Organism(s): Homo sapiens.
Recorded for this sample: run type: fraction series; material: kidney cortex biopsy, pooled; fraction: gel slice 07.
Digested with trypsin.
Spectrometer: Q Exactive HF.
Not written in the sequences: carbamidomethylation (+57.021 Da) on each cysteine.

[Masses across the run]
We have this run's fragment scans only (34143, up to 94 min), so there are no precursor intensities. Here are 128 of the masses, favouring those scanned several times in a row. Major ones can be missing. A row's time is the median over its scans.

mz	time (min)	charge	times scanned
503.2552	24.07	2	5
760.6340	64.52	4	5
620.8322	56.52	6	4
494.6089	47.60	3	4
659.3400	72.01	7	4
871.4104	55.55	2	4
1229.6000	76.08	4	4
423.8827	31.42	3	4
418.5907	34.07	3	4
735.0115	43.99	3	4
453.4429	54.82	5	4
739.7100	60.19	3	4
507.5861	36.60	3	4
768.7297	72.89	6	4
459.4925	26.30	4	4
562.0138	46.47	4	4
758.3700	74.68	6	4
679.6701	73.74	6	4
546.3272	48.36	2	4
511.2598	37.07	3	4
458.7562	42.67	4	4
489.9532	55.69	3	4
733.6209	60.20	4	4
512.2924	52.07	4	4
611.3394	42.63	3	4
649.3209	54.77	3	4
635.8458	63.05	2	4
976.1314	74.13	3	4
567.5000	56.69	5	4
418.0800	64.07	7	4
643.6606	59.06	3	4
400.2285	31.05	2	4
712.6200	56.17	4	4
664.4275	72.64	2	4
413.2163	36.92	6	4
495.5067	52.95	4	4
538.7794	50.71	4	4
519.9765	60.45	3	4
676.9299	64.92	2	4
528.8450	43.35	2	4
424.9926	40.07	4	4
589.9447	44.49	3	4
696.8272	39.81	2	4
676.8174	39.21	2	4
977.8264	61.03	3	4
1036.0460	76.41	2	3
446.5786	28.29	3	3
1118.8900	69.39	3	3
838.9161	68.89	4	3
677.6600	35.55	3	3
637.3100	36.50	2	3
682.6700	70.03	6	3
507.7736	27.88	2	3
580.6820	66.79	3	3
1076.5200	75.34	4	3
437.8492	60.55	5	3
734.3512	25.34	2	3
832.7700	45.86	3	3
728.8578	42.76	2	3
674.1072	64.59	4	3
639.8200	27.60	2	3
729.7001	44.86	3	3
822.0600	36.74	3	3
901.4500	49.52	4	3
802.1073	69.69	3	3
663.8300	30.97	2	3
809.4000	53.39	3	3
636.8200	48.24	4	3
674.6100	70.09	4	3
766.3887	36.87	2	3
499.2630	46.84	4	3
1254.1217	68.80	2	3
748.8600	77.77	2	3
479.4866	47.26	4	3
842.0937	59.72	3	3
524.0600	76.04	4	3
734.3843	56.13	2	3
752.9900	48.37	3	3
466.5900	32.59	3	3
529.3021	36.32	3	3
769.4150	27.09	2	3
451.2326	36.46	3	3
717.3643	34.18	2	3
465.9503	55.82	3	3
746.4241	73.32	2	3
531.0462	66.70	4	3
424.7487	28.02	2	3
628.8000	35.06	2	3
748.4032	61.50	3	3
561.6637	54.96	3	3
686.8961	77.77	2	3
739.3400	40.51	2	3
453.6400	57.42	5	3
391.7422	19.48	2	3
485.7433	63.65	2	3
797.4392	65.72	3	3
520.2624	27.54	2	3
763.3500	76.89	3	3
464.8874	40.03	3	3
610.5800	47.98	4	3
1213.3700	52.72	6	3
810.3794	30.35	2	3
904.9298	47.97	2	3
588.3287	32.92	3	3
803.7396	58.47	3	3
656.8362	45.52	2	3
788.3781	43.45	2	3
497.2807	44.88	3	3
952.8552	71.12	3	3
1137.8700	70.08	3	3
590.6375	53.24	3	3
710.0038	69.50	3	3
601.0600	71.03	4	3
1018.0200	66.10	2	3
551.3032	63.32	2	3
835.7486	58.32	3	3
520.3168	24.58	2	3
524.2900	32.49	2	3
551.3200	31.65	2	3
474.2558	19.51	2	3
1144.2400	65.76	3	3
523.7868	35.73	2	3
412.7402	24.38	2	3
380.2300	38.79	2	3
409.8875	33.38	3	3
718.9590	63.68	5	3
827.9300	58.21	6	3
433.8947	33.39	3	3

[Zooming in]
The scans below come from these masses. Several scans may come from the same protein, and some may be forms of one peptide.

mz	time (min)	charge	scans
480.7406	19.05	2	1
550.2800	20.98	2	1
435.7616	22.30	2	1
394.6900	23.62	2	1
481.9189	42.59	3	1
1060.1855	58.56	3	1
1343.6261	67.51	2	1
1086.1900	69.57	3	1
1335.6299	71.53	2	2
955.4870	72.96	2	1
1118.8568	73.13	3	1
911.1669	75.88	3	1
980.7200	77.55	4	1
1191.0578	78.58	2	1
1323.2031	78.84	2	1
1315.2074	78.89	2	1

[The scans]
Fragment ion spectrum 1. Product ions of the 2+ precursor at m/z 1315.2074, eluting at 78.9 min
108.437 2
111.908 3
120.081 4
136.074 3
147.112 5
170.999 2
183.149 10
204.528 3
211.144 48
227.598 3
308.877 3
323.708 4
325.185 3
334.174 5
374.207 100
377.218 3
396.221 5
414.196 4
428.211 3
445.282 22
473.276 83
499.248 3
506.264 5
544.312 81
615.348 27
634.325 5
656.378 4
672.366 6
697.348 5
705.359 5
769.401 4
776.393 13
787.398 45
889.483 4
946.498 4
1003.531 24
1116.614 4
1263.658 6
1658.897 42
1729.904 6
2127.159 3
Likeliest peptide: [+26.0157]-LAYVAAGDLAPINAFIGGLAAQEVMK
Match probability: 0.90
Source protein: Ubiquitin-like modifier-activating enzyme 1 (UBA1, P22314)
Fragment annotation:
120.081: Imm-F
136.074: Imm-Y
147.112: y1
183.149: a2
211.144: b2
325.185: int(PIN)
334.174: int(AYV)
374.207: b3
377.218: y3
396.221: int(APIN)
428.211: int(AQEV)
445.282: a4
473.276: b4
506.264: y4
544.312: b5
615.348: b6
634.325: y5
656.378: int(PINAFI)
672.366: b7
705.359: y6
769.401: b8-H2O
776.393: y7
787.398: b8
889.483: y8
946.498: y9
1003.531: y10
1116.614: y11
1263.658: y12
1658.897: y16
1729.904: y17

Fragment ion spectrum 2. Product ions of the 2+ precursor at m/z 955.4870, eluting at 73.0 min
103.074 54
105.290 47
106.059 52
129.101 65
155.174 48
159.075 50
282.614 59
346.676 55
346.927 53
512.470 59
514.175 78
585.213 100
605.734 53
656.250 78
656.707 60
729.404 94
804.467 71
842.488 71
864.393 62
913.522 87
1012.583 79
Likeliest peptide: [+26.0157]-NEEDAAELVALAQAVNAR
Match probability: 0.40
Other possibilities: another sequence or form [0.60]
Source protein: Ubiquitin-like modifier-activating enzyme 1 (UBA1, P22314), if the peptide is right
Fragment annotation:
514.175: b4
585.213: b5
656.250: b6
729.404: y7
842.488: y8
913.522: y9
1012.583: y10

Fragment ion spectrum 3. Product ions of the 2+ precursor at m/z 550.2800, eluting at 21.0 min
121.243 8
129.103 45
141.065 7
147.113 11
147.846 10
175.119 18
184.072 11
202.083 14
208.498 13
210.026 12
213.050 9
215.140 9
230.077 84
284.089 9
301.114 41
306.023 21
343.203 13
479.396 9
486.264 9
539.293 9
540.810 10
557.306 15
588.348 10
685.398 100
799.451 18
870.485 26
Likeliest peptide: NDANPGIRDK
Match probability: 0.99
Source protein: Serine/threonine-protein phosphatase 6 regulatory ankyrin repeat subunit A (ANKRD28, O15084)
Fragment annotation:
129.103: y1-H2O
147.113: y1
202.083: a2
213.050: b2-NH3
230.077: b2
284.089: b3-NH3
301.114: b3
343.203: y6^2+
539.293: int(PGIRD)
588.348: y5
685.398: y6
799.451: y7
870.485: y8

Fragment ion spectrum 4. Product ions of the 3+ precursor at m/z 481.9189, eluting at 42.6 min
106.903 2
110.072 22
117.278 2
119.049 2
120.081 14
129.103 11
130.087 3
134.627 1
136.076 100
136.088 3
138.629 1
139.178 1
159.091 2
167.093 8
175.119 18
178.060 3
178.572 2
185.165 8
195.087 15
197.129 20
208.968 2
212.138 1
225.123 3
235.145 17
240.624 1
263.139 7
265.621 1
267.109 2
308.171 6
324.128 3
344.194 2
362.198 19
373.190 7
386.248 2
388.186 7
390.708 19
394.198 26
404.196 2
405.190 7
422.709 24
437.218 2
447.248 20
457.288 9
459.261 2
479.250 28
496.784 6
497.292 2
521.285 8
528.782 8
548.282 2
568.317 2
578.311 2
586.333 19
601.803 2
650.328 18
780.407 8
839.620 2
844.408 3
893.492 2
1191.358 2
Likeliest peptide: [-17.0265]-QLYVLGHEAM[+15.9949]KR
Match probability: 0.99
Source protein: Ubiquitin-like modifier-activating enzyme 1 (UBA1, P22314)
Fragment annotation:
110.072: Imm-H
136.076: Imm-Y
167.093: int(GH-CO)
175.119: y1
195.087: int(GH)
197.129: a2
225.123: b2
235.145: int(YV-CO)
263.139: int(YV)
267.109: int(HE)
308.171: int(LGH)
324.128: int(GHE)
362.198: y6-CH4SO^2+
386.248: y3-CH4SO
388.186: b3
390.708: y7-CH4SO^2+
394.198: y6^2+
422.709: y7^2+
447.248: y8-CH4SO^2+
457.288: y4-CH4SO
479.250: y8^2+
496.784: y9-CH4SO^2+
521.285: y4
528.782: y9^2+
586.333: y5-CH4SO
601.803: y10-NH3^2+
650.328: y5
780.407: y7-CH4SO
844.408: y7
893.492: y8-CH4SO

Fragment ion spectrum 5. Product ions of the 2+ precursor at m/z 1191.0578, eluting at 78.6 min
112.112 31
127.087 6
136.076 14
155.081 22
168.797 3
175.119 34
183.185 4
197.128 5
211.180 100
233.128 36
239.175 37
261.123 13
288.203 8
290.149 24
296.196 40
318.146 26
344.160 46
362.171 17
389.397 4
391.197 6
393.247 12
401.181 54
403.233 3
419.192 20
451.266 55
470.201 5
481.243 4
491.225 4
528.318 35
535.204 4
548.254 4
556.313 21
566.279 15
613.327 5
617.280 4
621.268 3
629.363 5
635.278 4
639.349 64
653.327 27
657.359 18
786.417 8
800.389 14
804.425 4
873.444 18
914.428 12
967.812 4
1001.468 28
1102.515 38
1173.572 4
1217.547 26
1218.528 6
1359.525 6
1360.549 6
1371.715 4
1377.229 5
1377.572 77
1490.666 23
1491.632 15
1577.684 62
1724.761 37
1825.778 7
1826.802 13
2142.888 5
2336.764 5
Likeliest peptide: [+26.0157]-VLGPYTFSICDTSNFSDYIR
Match probability: 0.90
Source protein: Ubiquitin-like modifier-activating enzyme 1 (UBA1, P22314)
Fragment annotation:
127.087: int(GP-CO)
136.076: Imm-Y
155.081: int(GP)
175.119: y1
211.180: a2
233.128: int(PY-CO)
239.175: b2
261.123: int(PY)
288.203: y2
296.196: b3
318.146: int(GPY)
344.160: int(PYT-H2O)
362.171: int(PYT)
393.247: b4
419.192: int(GPYT)
451.266: y3
528.318: a5
556.313: b5
629.363: a6
639.349: b6-H2O
653.327: y5
657.359: b6
786.417: b7-H2O
800.389: y6
804.425: b7
873.444: b8-H2O
914.428: y7
1001.468: y8
1102.515: y9
1217.547: y10
1360.549: y11-NH3
1377.572: y11
1490.666: y12
1577.684: y13
1724.761: y14

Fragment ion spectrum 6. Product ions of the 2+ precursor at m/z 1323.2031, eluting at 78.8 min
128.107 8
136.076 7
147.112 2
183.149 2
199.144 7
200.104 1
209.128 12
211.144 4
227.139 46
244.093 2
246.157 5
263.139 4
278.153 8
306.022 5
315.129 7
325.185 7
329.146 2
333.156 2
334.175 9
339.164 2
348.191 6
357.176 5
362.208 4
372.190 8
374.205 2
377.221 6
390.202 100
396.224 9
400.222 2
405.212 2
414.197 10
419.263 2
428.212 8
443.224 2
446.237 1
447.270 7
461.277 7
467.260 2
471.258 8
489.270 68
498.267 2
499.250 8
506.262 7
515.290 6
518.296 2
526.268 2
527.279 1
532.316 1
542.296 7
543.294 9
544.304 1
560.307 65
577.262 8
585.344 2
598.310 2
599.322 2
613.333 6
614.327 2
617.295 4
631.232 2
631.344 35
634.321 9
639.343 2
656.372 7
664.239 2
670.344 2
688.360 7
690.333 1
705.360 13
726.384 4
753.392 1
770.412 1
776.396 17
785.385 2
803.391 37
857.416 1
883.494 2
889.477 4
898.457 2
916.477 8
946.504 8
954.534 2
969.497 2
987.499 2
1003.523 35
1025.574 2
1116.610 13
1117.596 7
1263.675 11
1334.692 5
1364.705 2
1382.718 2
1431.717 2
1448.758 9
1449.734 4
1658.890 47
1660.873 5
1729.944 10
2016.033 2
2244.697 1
Relative to scan 1, this peptide measures about 15.99 Da heavier. Recurring here: scan 1's y6, y7, y8, y9, y10, y11, y12 and y16. Moved by the same mass: that scan's b2 to 227.139, b3 to 390.202, b4 to 489.270, b5 to 560.307, b6 to 631.344.
Likeliest peptide: [+42.0106]-LAYVAAGDLAPINAFIGGLAAQEVMK
Match probability: 0.90
Source protein: Ubiquitin-like modifier-activating enzyme 1 (UBA1, P22314)
Fragment annotation:
128.107: a1
136.076: Imm-Y
147.112: y1
183.149: int(PI-CO)
199.144: a2
200.104: int(AQ)
209.128: b2-H2O
211.144: int(PI)
227.139: b2
244.093: int(AGD)
263.139: int(YV)
278.153: y2
315.129: int(AAGD)
325.185: int(PIN)
329.146: int(AQE)
333.156: int(NAF)
334.175: int(AYV)
339.164: int(QEV-H2O)
357.176: int(QEV)
362.208: a3
372.190: b3-H2O
377.221: y3
390.202: b3
396.224: int(APIN)
405.212: int(AYVA)
428.212: int(AQEV)
446.237: int(INAF)
461.277: a4
471.258: b4-H2O
489.270: b4
506.262: y4
532.316: a5
542.296: b5-H2O
543.294: int(PINAF)
560.307: b5
613.333: b6-H2O
617.295: y5-NH3
631.344: b6
634.321: y5
656.372: int(PINAFI)
688.360: b7
705.360: y6
776.396: y7
785.385: b8-H2O
803.391: b8
889.477: y8
898.457: b9-H2O
916.477: b9
946.504: y9
969.497: b10-H2O
1003.523: y10
1116.610: y11
1263.675: y12
1364.705: b14-H2O
1382.718: b14
1431.717: y14-NH3
1448.758: y14
1658.890: y16
1729.944: y17

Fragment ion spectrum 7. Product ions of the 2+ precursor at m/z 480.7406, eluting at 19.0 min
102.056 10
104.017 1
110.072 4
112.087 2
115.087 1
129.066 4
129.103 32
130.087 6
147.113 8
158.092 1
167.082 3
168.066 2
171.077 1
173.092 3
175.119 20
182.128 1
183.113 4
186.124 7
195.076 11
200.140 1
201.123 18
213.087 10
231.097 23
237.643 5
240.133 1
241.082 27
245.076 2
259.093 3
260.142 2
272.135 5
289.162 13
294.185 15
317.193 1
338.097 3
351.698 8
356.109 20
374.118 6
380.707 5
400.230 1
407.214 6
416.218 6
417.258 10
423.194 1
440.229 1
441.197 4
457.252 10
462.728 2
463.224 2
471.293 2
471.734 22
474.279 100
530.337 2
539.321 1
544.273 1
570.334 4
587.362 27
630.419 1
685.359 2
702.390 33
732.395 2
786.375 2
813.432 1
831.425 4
Likeliest peptide: EEDIGKNR
Match probability: 0.99
Source protein: Ubiquitin-like modifier-activating enzyme 1 (UBA1, P22314)
Fragment annotation:
102.056: a1
112.087: Imm-R-NH3
158.092: y1-NH3
175.119: y1
186.124: int(GK)
231.097: a2
237.643: y4^2+
241.082: b2-H2O
245.076: int(ED)
259.093: b2
272.135: y2-NH3
289.162: y2
294.185: y5^2+
351.698: y6^2+
356.109: b3-H2O
374.118: b3
400.230: y3-NH3
407.214: y7-H2O^2+
416.218: y7^2+
417.258: y3
457.252: y4-NH3
471.734: precursor-H2O^2+
474.279: y4
570.334: y5-NH3
587.362: y5
685.359: y6-NH3
702.390: y6
831.425: y7

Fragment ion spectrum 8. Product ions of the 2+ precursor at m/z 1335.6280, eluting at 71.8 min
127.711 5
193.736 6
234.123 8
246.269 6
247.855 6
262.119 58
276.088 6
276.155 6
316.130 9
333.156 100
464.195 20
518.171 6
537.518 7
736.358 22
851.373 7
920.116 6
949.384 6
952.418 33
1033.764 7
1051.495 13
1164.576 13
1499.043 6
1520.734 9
Likeliest peptide: NFAMIGLGCGEGGEIIVTDMDTIEK
Match probability: 0.90
Source protein: Ubiquitin-like modifier-activating enzyme 1 (UBA1, P22314)
Fragment annotation:
234.123: a2
262.119: b2
276.155: y2
316.130: b3-NH3
333.156: b3
464.195: b4
736.358: y6
851.373: y7
952.418: y8
1051.495: y9
1164.576: y10
1520.734: y14

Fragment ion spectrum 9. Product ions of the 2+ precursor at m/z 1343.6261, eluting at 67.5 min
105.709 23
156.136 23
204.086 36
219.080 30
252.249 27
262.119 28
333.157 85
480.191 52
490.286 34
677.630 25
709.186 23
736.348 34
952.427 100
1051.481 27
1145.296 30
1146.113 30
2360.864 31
Relative to scan 8, the neutral mass is about 16.00 Da heavier. Shared peaks include that scan's b2, b3, y6, y8 and y9. Shifted by that mass: scan 8's b4 to 480.191.
Likeliest peptide: NFAM[+15.9949]IGLGCGEGGEIIVTDMDTIEK
Match probability: 0.90
Source protein: Ubiquitin-like modifier-activating enzyme 1 (UBA1, P22314)
Fragment annotation:
219.080: int(AM[+15.9949])
262.119: b2
333.157: b3
480.191: b4
490.286: y4
736.348: y6
952.427: y8
1051.481: y9

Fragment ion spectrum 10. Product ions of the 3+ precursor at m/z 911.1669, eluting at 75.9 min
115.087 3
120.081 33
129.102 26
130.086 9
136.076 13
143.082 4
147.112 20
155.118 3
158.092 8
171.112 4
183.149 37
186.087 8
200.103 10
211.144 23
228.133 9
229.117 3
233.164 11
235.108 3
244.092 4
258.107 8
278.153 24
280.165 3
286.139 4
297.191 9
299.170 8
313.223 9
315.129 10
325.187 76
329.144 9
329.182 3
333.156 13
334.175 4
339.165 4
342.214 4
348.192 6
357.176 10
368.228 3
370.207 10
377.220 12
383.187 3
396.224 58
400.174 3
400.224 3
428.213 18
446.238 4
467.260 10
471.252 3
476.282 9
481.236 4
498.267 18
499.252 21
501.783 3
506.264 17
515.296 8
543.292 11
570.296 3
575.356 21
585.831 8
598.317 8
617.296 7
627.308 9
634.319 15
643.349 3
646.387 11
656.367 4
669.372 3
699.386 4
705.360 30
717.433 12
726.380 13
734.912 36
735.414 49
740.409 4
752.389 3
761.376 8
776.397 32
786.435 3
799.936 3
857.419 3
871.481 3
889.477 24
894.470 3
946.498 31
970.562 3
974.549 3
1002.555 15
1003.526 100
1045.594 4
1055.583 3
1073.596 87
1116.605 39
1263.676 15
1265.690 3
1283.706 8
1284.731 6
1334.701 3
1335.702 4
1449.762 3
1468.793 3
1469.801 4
Relative to scan 6, this peptide measures about 86.09 Da heavier. Recurring here: scan 6's y4, y5, y6, y7, y9, y10, y11 and y12. Shifted by that mass: that scan's b2 to 313.223 (b3 here), b3 to 476.282 (b4 here), b4 to 575.356 (b5 here), b5 to 646.387 (b6 here), b6 to 717.433 (b7 here).
Likeliest peptide: KLAYVAAGDLAPINAFIGGLAAQEVMK
Match probability: 0.99
Source protein: Ubiquitin-like modifier-activating enzyme 1 (UBA1, P22314)
Fragment annotation:
115.087: int(AA-CO)
120.081: Imm-F
129.102: y1-H2O
130.086: y1-NH3
136.076: Imm-Y
143.082: int(AA)
147.112: y1
158.092: int(NA-CO)
171.112: int(VA)
183.149: int(PI-CO)
186.087: int(NA)
200.103: int(AQ)
211.144: int(PI)
228.133: int(IN)
229.117: int(DL)
235.108: int(AY)
244.092: int(AGD)
258.107: int(QE)
278.153: y2
286.139: int(GDL)
299.170: int(INA)
313.223: b3
315.129: int(AAGD)
325.187: int(PIN)
329.144: int(AQE)
333.156: int(NAF)
334.175: int(AYV)
339.165: int(QEV-H2O)
348.192: int(LAY)
357.176: int(QEV)
377.220: y3
396.224: int(APIN)
428.213: int(AQEV)
446.238: int(INAF)
476.282: b4
501.783: b10^2+
506.264: y4
543.292: int(PINAF)
575.356: b5
585.831: b12^2+
617.296: y5-NH3
634.319: y5
646.387: b6
699.386: b14^2+
705.360: y6
717.433: b7
734.912: b15^2+
735.414: b15^2+ M+1
776.397: y7
799.936: b16-NH3^2+
889.477: b9
946.498: y9
1002.555: b10
1003.526: y10
1045.594: a11
1055.583: b11-H2O
1073.596: b11
1116.605: y11
1263.676: y12
1334.701: y13
1335.702: y13 M+1
1468.793: b15
1469.801: b15 M+1

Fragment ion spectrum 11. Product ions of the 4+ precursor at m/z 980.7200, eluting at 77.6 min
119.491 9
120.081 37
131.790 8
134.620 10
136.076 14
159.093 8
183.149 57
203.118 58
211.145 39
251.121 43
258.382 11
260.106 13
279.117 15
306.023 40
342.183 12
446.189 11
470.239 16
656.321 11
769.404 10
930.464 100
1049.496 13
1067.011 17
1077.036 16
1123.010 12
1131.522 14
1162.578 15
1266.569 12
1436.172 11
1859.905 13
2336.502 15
Likeliest peptide: FMPIMQWLYFDALECLPEDKEVLTEDKCLQR isolated at M+2
Match probability: 0.55
Other possibilities: FMPIMQ[+0.9840]WLYFDALECLPEDKEVLTEDKCLQR isolated at M+1 [0.05]; another sequence or form [0.40]
The 1 Da shift has two readings: isotope or deamidation.
Source protein: Ubiquitin-like modifier-activating enzyme 1 (UBA1, P22314), if the peptide is right
Fragment annotation (first sequence):
120.081: Imm-F
136.076: Imm-Y
159.093: Imm-W
183.149: int(PI-CO)
211.145: int(PI)
251.121: a2
260.106: int(MQ)
279.117: b2
342.183: int(MPI)
470.239: int(PIMQ)
656.321: int(PIMQW)
769.404: int(PIMQWL)
930.464: y15^2+
1049.496: y8
1067.011: y17^2+
1123.010: y18-NH3^2+
1131.522: y18^2+
1162.578: y9
1436.172: y23^2+
1859.905: y15

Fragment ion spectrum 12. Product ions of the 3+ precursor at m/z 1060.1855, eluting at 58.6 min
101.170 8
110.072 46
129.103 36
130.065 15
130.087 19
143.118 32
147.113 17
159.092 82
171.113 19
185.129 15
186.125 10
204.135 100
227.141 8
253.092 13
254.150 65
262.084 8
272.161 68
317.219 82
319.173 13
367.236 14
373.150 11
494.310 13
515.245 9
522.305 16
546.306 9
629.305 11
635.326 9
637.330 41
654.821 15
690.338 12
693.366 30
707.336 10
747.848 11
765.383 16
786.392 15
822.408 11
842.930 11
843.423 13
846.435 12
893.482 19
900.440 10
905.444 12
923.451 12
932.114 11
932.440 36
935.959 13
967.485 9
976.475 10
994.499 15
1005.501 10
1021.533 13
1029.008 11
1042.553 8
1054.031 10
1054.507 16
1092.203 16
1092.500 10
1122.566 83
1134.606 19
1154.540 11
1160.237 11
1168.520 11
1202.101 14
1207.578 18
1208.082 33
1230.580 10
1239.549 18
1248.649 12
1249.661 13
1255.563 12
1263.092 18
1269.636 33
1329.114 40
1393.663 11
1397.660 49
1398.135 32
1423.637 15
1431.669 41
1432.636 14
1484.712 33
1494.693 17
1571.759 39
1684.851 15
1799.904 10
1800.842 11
Likeliest peptide: AVTLHDQGTAQWADLSSQFYLREEDIGK
Match probability: 0.99
Source protein: Ubiquitin-like modifier-activating enzyme 1 (UBA1, P22314)
Fragment annotation:
110.072: Imm-H
129.103: y1-H2O
130.087: y1-NH3
143.118: a2
147.113: y1
159.092: Imm-W
171.113: b2
186.125: y2-H2O
204.135: y2
253.092: int(HD)
254.150: b3-H2O
272.161: b3
317.219: y3
319.173: b6^2+
367.236: b4-H2O
373.150: int(WAD)
494.310: a5
522.305: b5
635.326: y10^2+
637.330: b6
654.821: b12^2+
690.338: y6
747.848: b14^2+
765.383: b7
786.392: y13^2+
822.408: b8
842.930: y14^2+
846.435: y7
900.440: y15^2+
905.444: b9-H2O
923.451: b9
935.959: y16^2+
976.475: b10-H2O
994.499: b10
1029.008: b19^2+
1054.507: precursor-NH3^3+
1122.566: b11
1207.578: y21^2+
1208.082: y21^2+ M+1
1263.092: y22-NH3^2+
1269.636: y10
1329.114: y23^2+
1397.660: y24^2+
1431.669: b25^2+
1484.712: y12
1494.693: b14
1571.759: y13
1684.851: y14
1799.904: y15

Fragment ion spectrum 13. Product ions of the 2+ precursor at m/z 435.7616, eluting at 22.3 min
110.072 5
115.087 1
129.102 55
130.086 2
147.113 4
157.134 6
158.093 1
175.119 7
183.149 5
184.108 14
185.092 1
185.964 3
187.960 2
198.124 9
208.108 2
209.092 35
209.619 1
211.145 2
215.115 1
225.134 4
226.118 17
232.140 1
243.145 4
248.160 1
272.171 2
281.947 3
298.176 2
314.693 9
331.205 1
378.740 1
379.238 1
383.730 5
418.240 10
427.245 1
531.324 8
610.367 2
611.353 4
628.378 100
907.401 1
Likeliest peptide: NKPLSVGR
Match probability: 0.99
Source protein: Integrin beta-6 (ITGB6, P18564)
Fragment annotation:
158.093: y1-NH3
175.119: y1
183.149: int(PL-CO)
211.145: int(PL)
215.115: y2-NH3
225.134: b2-H2O
226.118: b2-NH3
232.140: y2
243.145: b2
298.176: int(PLS)
314.693: y6^2+
331.205: y3
378.740: y7^2+
418.240: y4
427.245: precursor-NH3^2+
531.324: y5
610.367: y6-H2O
611.353: y6-NH3
628.378: y6

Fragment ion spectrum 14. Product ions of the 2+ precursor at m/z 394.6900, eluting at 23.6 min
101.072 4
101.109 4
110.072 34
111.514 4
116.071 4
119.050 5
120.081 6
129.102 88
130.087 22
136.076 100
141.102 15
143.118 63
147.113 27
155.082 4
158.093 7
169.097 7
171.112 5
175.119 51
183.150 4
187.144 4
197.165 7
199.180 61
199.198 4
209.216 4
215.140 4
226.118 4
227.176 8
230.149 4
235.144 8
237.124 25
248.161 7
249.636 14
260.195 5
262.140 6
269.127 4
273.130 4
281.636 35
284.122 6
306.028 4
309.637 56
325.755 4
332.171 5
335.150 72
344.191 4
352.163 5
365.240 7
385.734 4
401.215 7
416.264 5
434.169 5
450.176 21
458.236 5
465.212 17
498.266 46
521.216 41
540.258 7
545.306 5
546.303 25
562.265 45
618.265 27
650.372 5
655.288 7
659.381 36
Likeliest peptide: GLPADCR
Match probability: 0.98
Source protein: Serine/threonine-protein phosphatase 6 regulatory subunit 2 (PPP6R2, O75170)
Fragment annotation:
143.118: a2
158.093: y1-NH3
171.112: b2
175.119: y1
284.122: int(PAD)
309.637: y5^2+
335.150: y2
450.176: y3
521.216: y4
618.265: y5

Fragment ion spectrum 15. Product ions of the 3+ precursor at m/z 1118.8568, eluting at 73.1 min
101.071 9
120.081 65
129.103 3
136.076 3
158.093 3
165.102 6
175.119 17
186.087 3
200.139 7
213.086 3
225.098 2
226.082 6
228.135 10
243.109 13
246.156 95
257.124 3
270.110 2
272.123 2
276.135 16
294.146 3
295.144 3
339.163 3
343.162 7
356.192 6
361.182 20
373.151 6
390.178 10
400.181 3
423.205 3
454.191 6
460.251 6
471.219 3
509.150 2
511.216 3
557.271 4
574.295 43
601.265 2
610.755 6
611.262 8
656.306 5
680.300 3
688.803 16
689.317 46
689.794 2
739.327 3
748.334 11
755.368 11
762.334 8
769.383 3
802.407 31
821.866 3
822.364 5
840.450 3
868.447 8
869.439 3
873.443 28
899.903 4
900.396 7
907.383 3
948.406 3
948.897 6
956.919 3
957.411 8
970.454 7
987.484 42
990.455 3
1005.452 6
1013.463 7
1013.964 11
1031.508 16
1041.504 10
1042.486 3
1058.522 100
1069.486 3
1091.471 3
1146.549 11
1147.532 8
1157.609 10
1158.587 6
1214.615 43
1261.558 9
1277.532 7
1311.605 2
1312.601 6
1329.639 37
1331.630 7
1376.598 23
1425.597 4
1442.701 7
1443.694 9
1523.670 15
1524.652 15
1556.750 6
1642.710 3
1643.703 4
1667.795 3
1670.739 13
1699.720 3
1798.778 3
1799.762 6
Likeliest peptide: VGPDTERIYDDDFFQNLDGVANALDNVDAR
Match probability: 0.99
Source protein: Ubiquitin-like modifier-activating enzyme 1 (UBA1, P22314)
Fragment annotation:
101.071: Imm-Q
120.081: Imm-F
129.103: a2
136.076: Imm-Y
158.093: y1-NH3
175.119: y1
186.087: int(AN)
200.139: int(NL-CO)
213.086: int(PD)
228.135: int(NL)
243.109: int(QN)
246.156: y2
257.124: int(ANA)
270.110: int(GPD)
272.123: int(DGV)
276.135: int(FQ)
295.144: int(FF)
343.162: int(NLD)
356.192: int(QNL)
361.182: y3
390.178: int(FQN)
400.181: int(NLDG)
423.205: int(FFQ)
460.251: y4
471.219: int(QNLD)
509.150: int(YDDD)
557.271: y5-NH3
574.295: y5
688.803: b12^2+
689.317: y6
755.368: b7
762.334: b13^2+
802.407: y7
868.447: b8
873.443: y8
899.903: b15^2+
948.406: b16-NH3^2+
956.919: b16^2+
970.454: y9-NH3
987.484: y9
1013.463: b17^2+
1013.964: b17^2+ M+1
1031.508: b9
1041.504: y10-NH3
1058.522: y10
1146.549: b10
1214.615: y12
1261.558: b11
1312.601: y13-NH3
1329.639: y13
1376.598: b12
1523.670: b13
1556.750: y15
1667.795: y16-NH3
1670.739: b14
1798.778: b15

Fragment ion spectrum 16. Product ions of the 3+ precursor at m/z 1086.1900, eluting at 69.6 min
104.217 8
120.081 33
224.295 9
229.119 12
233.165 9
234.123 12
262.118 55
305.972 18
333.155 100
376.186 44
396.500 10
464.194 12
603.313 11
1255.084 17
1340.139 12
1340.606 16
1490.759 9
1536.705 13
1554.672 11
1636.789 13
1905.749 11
Likeliest peptide: NFAMIGLGCGEGGEIIVTDMDTIEKSNLNR isolated at M+2
Match probability: 0.20
Other possibilities: NFAMIGLGCGEGGEIIVTDMDTIEKSNLN[+0.9840]R isolated at M+1 [0.20]; NFAMIGLGCGEGGEIIVTDMDTIEKSN[+0.9840]LNR isolated at M+1 [0.20]; another sequence or form [0.40]
The 1 Da shift has two readings: isotope or deamidation.
Source protein: Ubiquitin-like modifier-activating enzyme 1 (UBA1, P22314), if the peptide is right
Fragment annotation (first sequence):
120.081: Imm-F
234.123: a2
262.118: b2
333.155: b3
464.194: b4
603.313: y5
1536.705: y13

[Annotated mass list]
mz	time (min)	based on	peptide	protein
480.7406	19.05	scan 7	EEDIGKNR	UBA1
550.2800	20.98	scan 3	NDANPGIRDK	ANKRD28
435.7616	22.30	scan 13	NKPLSVGR	ITGB6
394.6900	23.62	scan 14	GLPADCR	PPP6R2
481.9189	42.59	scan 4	[-17.0265]-QLYVLGHEAM[+15.9949]KR	UBA1
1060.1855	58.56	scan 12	AVTLHDQGTAQWADLSSQFYLREEDIGK	UBA1
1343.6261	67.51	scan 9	NFAM[+15.9949]IGLGCGEGGEIIVTDMDTIEK	UBA1
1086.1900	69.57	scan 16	NFAMIGLGCGEGGEIIVTDMDTIEKSNLNR isolated at M+2 (only a guess)	UBA1, if the peptide is right
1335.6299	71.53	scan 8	NFAMIGLGCGEGGEIIVTDMDTIEK	UBA1
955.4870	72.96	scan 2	[+26.0157]-NEEDAAELVALAQAVNAR (only a guess)	UBA1, if the peptide is right
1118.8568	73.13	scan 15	VGPDTERIYDDDFFQNLDGVANALDNVDAR	UBA1
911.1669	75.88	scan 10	KLAYVAAGDLAPINAFIGGLAAQEVMK	UBA1
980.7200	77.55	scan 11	FMPIMQWLYFDALECLPEDKEVLTEDKCLQR isolated at M+2 (uncertain)	UBA1, if the peptide is right
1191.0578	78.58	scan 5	[+26.0157]-VLGPYTFSICDTSNFSDYIR	UBA1
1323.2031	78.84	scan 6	[+42.0106]-LAYVAAGDLAPINAFIGGLAAQEVMK	UBA1
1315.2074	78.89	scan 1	[+26.0157]-LAYVAAGDLAPINAFIGGLAAQEVMK	UBA1

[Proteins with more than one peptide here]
- Scans 1, 4, 5, 6, 7, 8, 9, 10, 12 and 15: 8 peptides of Ubiquitin-like modifier-activating enzyme 1 (UBA1, P22314). These scans cover residues 58-69, 98-127, 269-288, 385-411, 486-510 and 552-581 of its 1058 residues. Scans 2, 11 and 16 may belong here too.